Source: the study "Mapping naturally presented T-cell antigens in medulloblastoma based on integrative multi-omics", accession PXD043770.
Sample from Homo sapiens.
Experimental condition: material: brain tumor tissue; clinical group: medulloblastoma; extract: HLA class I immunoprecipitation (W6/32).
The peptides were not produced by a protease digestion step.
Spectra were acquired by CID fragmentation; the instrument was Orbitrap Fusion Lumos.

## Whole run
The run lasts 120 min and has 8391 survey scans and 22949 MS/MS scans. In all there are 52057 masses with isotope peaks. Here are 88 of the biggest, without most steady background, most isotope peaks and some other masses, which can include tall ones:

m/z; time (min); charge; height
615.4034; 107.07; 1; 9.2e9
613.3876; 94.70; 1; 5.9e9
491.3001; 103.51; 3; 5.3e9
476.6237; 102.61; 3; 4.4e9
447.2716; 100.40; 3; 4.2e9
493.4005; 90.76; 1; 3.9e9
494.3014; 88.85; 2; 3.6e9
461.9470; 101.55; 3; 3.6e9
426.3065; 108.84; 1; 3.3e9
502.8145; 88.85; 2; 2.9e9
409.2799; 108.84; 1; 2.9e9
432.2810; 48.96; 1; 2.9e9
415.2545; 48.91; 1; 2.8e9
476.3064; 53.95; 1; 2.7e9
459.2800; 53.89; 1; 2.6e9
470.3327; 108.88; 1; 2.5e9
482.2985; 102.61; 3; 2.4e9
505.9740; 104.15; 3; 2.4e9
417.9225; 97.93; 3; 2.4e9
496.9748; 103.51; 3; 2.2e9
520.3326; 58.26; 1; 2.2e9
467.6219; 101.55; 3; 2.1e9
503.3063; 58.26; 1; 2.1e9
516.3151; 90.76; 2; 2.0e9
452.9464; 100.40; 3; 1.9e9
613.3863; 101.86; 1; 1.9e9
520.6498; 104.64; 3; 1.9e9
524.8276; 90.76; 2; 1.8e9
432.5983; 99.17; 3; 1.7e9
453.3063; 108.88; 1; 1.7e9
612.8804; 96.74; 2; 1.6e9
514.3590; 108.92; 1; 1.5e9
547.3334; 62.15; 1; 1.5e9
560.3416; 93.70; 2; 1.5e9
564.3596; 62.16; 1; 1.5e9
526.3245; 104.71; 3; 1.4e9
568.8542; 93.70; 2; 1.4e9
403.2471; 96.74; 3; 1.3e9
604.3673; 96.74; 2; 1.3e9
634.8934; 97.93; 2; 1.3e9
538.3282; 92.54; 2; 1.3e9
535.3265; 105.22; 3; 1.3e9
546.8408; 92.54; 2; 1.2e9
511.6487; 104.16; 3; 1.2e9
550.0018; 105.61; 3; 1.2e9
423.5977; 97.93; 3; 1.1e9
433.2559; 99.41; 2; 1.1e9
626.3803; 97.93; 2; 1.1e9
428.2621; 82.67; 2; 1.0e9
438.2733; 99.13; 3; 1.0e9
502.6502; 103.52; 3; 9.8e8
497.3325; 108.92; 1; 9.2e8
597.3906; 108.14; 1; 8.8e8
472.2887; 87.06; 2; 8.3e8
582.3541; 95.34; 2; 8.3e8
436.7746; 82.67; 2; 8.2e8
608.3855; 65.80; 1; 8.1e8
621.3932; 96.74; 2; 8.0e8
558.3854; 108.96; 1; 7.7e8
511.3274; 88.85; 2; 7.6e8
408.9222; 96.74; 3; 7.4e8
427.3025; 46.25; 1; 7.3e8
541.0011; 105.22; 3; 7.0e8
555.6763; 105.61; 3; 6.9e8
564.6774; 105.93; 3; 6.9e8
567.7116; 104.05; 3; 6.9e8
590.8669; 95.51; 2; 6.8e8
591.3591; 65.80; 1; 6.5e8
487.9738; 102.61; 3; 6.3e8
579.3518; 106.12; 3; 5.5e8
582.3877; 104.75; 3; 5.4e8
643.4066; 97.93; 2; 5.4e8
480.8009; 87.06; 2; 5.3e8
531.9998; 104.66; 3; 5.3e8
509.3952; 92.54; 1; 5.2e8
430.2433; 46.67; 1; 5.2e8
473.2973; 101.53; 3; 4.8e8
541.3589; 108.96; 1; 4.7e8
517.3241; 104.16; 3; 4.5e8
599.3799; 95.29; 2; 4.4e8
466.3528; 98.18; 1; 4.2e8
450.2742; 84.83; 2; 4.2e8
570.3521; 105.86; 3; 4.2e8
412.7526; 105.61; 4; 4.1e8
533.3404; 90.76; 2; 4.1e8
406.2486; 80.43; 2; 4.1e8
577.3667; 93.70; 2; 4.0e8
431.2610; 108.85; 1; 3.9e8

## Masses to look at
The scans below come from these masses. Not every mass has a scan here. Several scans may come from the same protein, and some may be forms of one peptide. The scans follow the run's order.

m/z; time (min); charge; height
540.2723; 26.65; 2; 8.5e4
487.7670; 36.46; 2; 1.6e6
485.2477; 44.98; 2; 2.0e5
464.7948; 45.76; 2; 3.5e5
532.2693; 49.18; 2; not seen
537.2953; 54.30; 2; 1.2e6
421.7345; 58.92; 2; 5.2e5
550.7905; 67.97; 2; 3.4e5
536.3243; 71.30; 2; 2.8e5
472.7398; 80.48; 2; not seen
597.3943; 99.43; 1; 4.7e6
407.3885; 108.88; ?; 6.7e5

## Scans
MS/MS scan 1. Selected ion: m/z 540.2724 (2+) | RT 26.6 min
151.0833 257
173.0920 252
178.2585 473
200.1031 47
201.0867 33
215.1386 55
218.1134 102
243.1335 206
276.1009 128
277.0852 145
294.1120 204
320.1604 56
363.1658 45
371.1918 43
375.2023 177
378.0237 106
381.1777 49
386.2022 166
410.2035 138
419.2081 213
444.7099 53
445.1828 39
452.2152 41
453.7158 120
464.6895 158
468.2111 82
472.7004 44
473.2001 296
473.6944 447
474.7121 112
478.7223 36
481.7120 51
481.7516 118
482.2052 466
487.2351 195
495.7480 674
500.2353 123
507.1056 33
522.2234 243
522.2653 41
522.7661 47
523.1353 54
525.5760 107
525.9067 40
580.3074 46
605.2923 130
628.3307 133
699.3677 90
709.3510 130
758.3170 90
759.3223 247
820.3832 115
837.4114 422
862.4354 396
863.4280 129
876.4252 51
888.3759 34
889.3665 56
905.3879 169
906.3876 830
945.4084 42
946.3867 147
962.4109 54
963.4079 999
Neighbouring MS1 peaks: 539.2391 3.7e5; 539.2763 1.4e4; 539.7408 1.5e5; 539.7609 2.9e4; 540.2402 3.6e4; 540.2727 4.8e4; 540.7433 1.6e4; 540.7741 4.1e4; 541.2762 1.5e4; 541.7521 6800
Interpretation: LEQEKAYQA
Assignment confidence: confident
Source protein: Filamin-A-interacting protein 1 (FILIP1, Q7Z7B0)
Peak labels: b(8)++ (495.7480), y(7) (837.4114), b(7) (862.4354), y(7)++ (419.2081), b(2) (243.1335), b(8)-NH3++ (487.2351), QEK internal (386.2022), y(7)-H2O++ (410.2035), b(5) (628.3307), y(6) (709.3510), b(4) (500.2353), y(7)-NH3 (820.3832), y(2) (218.1134), b(6) (699.3677), a(2) (215.1386), y(3) (381.1777), y(2)-H2O (200.1031), y(5) (580.3074), y(3)-H2O (363.1658), b(3) (371.1918), y(4) (452.2152), y(2)-NH3 (201.0867)

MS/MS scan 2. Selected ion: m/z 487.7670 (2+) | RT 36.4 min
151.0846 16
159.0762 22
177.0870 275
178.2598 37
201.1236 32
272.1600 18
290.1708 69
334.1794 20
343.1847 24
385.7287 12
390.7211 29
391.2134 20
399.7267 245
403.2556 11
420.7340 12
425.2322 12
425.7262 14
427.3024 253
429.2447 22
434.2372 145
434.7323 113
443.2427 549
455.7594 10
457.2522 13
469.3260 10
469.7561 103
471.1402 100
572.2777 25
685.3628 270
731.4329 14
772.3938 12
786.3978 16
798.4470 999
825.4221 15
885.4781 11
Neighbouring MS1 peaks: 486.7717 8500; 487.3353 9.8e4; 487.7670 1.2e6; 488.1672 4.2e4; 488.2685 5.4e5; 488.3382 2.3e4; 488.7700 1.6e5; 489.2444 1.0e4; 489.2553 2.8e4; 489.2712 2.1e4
Interpretation: REAQSLISA
Assignment confidence: probable
Source protein: Serine/arginine-rich splicing factor 11 (SRSF11, Q05519)
Peak labels: b(7) (798.4470), b(8)++ (443.2427), y(2) (177.0870), b(6) (685.3628), b(7)++ (399.7267), b(8)-H2O++ (434.2372), b(8)-NH3++ (434.7323), y(3) (290.1708), SL internal (201.1236), b(7)-H2O++ (390.7211), b(5) (572.2777), b(6)++ (343.1847), y(2)-H2O (159.0762), b(6)-H2O++ (334.1794), b(7)-NH3++ (391.2134), y(3)-H2O (272.1600), b(8) (885.4781), y(4) (403.2556)

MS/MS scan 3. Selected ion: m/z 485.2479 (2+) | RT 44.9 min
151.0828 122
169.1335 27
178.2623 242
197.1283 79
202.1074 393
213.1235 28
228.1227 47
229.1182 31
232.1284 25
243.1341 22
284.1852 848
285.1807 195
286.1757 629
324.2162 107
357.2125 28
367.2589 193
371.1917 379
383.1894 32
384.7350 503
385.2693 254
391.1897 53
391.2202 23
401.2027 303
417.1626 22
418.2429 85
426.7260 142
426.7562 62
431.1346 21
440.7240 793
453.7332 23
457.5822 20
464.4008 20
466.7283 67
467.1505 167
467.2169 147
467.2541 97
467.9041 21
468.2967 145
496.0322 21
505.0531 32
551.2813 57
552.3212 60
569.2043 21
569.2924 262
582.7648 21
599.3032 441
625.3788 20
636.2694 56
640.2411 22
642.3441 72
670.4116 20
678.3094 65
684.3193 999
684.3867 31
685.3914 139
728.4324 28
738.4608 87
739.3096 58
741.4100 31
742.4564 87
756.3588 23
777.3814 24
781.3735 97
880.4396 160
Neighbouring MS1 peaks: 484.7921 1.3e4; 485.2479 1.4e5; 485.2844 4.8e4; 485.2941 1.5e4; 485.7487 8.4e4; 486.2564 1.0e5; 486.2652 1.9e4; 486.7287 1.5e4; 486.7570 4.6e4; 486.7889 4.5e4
Interpretation: LEQPTDPVA
Assignment confidence: confident
Source protein: Transforming acidic coiled-coil-containing protein 1 (TACC1, O75410)
Peak labels: b(6) (684.3193), y(3) (286.1757), y(6) (599.3032), b(3) (371.1917), y(4) (401.2027), b(5) (569.2924), b(8) (880.4396), b(7) (781.3735), b(5)-H2O (551.2813), y(4)-H2O (383.1894), b(2) (243.1341)

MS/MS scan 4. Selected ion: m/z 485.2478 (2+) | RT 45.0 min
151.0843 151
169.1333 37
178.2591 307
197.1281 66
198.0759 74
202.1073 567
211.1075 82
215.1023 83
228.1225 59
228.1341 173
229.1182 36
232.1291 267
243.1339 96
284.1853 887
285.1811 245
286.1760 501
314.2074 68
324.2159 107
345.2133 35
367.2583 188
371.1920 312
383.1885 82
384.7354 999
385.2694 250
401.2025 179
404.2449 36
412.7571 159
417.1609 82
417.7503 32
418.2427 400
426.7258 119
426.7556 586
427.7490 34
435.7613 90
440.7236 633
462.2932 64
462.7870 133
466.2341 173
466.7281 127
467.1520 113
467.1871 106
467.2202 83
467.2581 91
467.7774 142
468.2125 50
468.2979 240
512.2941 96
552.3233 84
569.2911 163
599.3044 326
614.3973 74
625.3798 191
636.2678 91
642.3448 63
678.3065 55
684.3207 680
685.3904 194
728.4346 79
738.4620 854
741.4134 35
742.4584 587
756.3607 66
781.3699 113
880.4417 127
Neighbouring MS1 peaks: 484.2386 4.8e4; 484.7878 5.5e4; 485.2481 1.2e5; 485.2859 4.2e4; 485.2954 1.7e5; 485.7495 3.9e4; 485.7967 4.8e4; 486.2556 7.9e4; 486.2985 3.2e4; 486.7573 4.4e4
The same precursor as scan 3 and at about the same time. The peaks in common include that scan's b(3), b(5), b(6), b(7), b(8), y(3), y(4) and y(6).
Interpretation: LEQPTDPVA
Assignment confidence: confident
Source protein: Transforming acidic coiled-coil-containing protein 1 (TACC1, O75410)
Peak labels: b(6) (684.3207), y(3) (286.1760), y(6) (599.3044), b(3) (371.1920), y(4) (401.2025), b(5) (569.2911), b(8) (880.4417), b(7) (781.3699), b(2) (243.1339), y(4)-H2O (383.1885)

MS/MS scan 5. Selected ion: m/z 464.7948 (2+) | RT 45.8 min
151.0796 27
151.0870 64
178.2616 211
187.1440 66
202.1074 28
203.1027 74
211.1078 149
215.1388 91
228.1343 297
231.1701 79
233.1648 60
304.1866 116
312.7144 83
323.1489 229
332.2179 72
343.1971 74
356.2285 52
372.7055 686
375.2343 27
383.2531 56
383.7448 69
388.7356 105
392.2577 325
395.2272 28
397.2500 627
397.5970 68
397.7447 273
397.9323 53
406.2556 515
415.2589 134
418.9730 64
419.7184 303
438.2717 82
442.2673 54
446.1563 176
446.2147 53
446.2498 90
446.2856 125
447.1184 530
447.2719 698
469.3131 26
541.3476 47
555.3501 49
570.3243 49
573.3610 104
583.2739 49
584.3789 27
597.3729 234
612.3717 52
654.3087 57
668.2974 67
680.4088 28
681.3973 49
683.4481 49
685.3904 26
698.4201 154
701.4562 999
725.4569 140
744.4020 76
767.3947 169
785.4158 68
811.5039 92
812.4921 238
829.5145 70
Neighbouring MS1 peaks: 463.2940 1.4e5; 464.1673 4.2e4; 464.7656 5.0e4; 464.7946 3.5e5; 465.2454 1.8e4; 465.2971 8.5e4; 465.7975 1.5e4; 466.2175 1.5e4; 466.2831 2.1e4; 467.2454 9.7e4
Interpretation: VQKLQTLV
Assignment confidence: confident
Source protein: Kinectin (KTN1, Q86UP2)
Peak labels: y(6) (701.4562), b(7)-H2O++ (397.2500), b(7)++ (406.2556), b(2) (228.1343), b(7)-NH3++ (397.7447), y(7)-NH3 (812.4921), b(5) (597.3729), b(6) (698.4201), b(2)-NH3 (211.1078), y(7)++ (415.2589), y(5) (573.3610), b(7) (811.5039), TL internal (215.1388), y(2) (231.1701), LQT internal (343.1971), y(3) (332.2179), y(7) (829.5145), TL-CO internal (187.1440), y(4)-H2O (442.2673), b(3) (356.2285), y(6)-H2O (683.4481), b(6)-NH3 (681.3973), y(5)-H2O (555.3501), b(6)-H2O (680.4088), b(4) (469.3131)
Likely co-fragmented peptide: VEEPQALAA, 2+, precursor 464.24. Ions: y(6) (570.3243), b(5) (583.2739), b(6) (654.3087), b(7) (767.3947)

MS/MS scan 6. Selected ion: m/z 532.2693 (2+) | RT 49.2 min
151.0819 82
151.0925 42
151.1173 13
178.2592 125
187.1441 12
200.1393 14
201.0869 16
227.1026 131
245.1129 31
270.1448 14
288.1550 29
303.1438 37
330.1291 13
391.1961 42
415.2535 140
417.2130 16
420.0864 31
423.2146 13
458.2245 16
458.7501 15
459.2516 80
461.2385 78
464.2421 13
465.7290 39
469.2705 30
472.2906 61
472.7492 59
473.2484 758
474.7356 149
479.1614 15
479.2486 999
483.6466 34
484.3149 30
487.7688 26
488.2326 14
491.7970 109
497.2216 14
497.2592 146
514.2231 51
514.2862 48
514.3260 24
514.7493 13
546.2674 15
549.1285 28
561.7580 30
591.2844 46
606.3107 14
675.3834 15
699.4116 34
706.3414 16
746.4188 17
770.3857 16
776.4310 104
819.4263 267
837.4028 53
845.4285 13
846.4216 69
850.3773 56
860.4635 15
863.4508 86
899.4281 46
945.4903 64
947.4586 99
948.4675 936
Interpretation: AEEKFTIEP
Assignment confidence: confident
Source protein: MHC class II transactivator (CIITA, P33076)
Peak labels: b(8) (948.4675), b(7) (819.4263), b(8)++ (474.7356), y(2)-H2O (227.1026), y(7) (863.4508), y(7)-NH3 (846.4216), b(8)-H2O++ (465.7290), y(2) (245.1129), b(6) (706.3414), b(4) (458.2245), b(2) (201.0869), y(5) (606.3107), y(8)-NH3++ (488.2326), b(3) (330.1291)

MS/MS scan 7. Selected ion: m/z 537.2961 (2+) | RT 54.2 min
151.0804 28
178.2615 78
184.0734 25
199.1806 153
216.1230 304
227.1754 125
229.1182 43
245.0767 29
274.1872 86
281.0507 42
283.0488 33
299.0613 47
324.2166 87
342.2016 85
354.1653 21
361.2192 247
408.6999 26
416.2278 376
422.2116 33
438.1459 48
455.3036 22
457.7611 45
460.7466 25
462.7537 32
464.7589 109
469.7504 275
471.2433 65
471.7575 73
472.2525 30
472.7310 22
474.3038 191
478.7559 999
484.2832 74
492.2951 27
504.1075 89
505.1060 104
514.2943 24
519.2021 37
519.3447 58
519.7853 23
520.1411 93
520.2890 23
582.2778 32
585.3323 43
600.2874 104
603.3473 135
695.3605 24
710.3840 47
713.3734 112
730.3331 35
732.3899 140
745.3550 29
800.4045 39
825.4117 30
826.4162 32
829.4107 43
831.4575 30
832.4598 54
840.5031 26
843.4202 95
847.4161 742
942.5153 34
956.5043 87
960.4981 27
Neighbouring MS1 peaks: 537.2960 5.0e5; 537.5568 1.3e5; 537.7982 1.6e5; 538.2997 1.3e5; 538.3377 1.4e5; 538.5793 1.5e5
Interpretation: LLDEEISRV
Assignment confidence: confident
Source protein: KH domain-containing RNA-binding protein QKI (QKI, Q96PU8)
Peak labels: b(8)++ (478.7559), y(7) (847.4161), b(8)-H2O++ (469.7504), y(3) (361.2192), y(4) (474.3038), a(2) (199.1806), y(6) (732.3899), y(5) (603.3473), b(2) (227.1754), b(6) (713.3734), b(5) (600.2874), b(8) (956.5043), y(2) (274.1872), b(3) (342.2016), b(4) (471.2433), LD internal (229.1182), y(7)-H2O (829.4107), y(5)-H2O (585.3323), b(7) (800.4045), b(5)-H2O (582.2778), DE internal (245.0767), y(8) (960.4981), b(6)-H2O (695.3605)

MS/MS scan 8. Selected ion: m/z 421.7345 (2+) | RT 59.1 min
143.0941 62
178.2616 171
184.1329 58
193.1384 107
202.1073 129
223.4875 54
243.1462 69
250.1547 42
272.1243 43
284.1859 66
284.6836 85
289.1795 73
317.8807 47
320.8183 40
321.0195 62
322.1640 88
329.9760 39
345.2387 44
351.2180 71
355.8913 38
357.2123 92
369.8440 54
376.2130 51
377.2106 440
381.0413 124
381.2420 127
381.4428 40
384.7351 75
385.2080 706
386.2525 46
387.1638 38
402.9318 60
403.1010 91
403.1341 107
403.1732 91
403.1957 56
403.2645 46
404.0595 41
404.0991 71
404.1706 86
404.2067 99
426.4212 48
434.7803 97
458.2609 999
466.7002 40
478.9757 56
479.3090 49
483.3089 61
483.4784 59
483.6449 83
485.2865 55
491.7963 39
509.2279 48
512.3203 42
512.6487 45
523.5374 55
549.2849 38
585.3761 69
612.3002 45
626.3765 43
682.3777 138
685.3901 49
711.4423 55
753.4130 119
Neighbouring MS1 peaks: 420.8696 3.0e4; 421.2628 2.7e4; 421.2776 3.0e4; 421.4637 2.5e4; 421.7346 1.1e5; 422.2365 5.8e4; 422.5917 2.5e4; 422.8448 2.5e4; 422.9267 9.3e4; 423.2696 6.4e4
Interpretation: AEALPSLAA
Assignment confidence: confident
Source protein: MHC class II transactivator (CIITA, P33076)
Peak labels: y(5) (458.2609), b(4) (385.2080), b(7) (682.3777), b(8) (753.4130), a(4) (357.2123), b(3) (272.1243)

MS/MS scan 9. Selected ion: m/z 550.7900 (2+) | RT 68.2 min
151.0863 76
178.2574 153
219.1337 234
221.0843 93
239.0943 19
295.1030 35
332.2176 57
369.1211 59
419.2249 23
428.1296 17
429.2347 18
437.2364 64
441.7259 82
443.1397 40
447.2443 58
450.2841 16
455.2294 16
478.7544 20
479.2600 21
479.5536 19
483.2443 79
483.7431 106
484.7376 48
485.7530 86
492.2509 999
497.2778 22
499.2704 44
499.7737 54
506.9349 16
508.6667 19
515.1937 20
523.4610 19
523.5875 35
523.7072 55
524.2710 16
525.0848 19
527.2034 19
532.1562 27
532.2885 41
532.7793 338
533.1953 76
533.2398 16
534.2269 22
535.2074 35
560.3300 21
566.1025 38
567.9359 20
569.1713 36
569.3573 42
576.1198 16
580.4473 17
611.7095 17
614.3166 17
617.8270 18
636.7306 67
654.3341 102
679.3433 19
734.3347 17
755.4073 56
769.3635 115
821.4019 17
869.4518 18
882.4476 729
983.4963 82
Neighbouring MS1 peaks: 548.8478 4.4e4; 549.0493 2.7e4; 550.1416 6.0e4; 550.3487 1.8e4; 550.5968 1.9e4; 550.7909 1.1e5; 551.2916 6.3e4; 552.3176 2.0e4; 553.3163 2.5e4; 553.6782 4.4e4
Interpretation: HQFQLDITV
Assignment confidence: confident
Source protein: NADH dehydrogenase [ubiquinone] 1 alpha subcomplex subunit 6 (NDUFA6, P56556)
Peak labels: b(8)++ (492.2509), b(7) (882.4476), y(2) (219.1337), b(6) (769.3635), b(8)-NH3++ (483.7431), b(5) (654.3341), b(7)++ (441.7259), b(8) (983.4963), b(8)-H2O++ (483.2443), y(4) (447.2443), y(3) (332.2176), y(5) (560.3300), y(4)-H2O (429.2347)

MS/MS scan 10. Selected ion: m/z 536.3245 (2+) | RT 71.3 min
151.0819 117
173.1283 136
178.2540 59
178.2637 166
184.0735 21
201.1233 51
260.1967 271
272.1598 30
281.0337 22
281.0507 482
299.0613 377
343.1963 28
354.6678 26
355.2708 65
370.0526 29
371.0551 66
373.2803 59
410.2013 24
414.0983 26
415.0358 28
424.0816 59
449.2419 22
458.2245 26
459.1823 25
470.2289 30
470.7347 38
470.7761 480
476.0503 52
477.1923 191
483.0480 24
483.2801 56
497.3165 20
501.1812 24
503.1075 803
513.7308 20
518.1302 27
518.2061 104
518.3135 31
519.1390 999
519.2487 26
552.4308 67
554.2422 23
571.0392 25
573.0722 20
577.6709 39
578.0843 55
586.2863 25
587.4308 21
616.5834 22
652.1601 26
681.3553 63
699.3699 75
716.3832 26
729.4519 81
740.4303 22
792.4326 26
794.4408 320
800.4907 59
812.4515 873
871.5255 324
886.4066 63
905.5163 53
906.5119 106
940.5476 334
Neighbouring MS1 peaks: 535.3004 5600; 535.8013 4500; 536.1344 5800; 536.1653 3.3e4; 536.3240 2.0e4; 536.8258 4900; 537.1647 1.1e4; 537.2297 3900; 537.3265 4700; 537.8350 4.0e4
Interpretation: SLAADQLLKL
Assignment confidence: confident
Source protein: Serine/arginine-rich splicing factor 11 (SRSF11, Q05519)
Peak labels: b(8) (812.4515), b(9)++ (470.7761), b(9) (940.5476), y(8) (871.5255), b(8)-H2O (794.4408), y(2) (260.1967), a(2) (173.1283), y(6) (729.4519), b(7) (699.3699), y(3)-H2O (355.2708), b(7)-H2O (681.3553), y(3) (373.2803), y(7) (800.4907), b(2) (201.1233), b(3) (272.1598), b(4) (343.1963), b(5) (458.2245), b(6) (586.2863)

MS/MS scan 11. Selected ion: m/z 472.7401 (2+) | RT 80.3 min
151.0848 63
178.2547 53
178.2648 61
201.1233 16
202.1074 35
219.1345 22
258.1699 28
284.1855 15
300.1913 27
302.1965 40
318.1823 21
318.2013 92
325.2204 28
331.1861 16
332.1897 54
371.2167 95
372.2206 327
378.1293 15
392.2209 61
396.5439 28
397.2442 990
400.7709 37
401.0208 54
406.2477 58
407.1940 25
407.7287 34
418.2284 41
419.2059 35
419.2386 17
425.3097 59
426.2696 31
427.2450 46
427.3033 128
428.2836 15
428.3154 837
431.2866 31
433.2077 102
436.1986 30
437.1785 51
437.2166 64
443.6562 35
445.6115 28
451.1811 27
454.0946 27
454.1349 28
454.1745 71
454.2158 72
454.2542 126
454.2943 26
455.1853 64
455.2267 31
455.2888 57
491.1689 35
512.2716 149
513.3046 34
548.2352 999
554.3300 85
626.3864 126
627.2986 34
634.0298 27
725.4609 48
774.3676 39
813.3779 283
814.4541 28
Interpretation: GIFDDPPAL
Assignment confidence: confident
Source protein: Double-strand-break repair protein rad21 homolog (RAD21, O60216)
Peak labels: b(5) (548.2352), y(4) (397.2442), b(8) (813.3779), y(5) (512.2716), b(4) (433.2077), y(7) (774.3676), y(6) (627.2986), y(3) (300.1913), b(3) (318.1823), FDD internal (378.1293)

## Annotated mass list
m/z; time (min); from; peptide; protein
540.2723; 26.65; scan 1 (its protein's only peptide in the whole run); LEQEKAYQA; FILIP1 (rests on one peptide)
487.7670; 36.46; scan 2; REAQSLISA; SRSF11
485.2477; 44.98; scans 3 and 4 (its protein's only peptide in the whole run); LEQPTDPVA; TACC1 (rests on one peptide)
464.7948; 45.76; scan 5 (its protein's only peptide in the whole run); VQKLQTLV; KTN1 (rests on one peptide)
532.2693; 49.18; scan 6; AEEKFTIEP; CIITA
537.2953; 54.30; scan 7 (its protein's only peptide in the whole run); LLDEEISRV; QKI (rests on one peptide)
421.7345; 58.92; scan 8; AEALPSLAA; CIITA
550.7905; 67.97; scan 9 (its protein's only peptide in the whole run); HQFQLDITV; NDUFA6 (rests on one peptide)
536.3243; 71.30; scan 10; SLAADQLLKL; SRSF11
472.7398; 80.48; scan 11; GIFDDPPAL; RAD21
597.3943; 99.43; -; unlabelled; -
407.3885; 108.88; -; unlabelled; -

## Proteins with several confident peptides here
- Scans 2 and 10: 2 peptides of Serine/arginine-rich splicing factor 11 (SRSF11, Q05519). These scans cover residues 181-190 and 227-235 of its 484 residues.
- Scans 6 and 8: 2 peptides of MHC class II transactivator (CIITA, P33076). These scans cover residues 911-919 and 1036-1044 of its 1130 residues.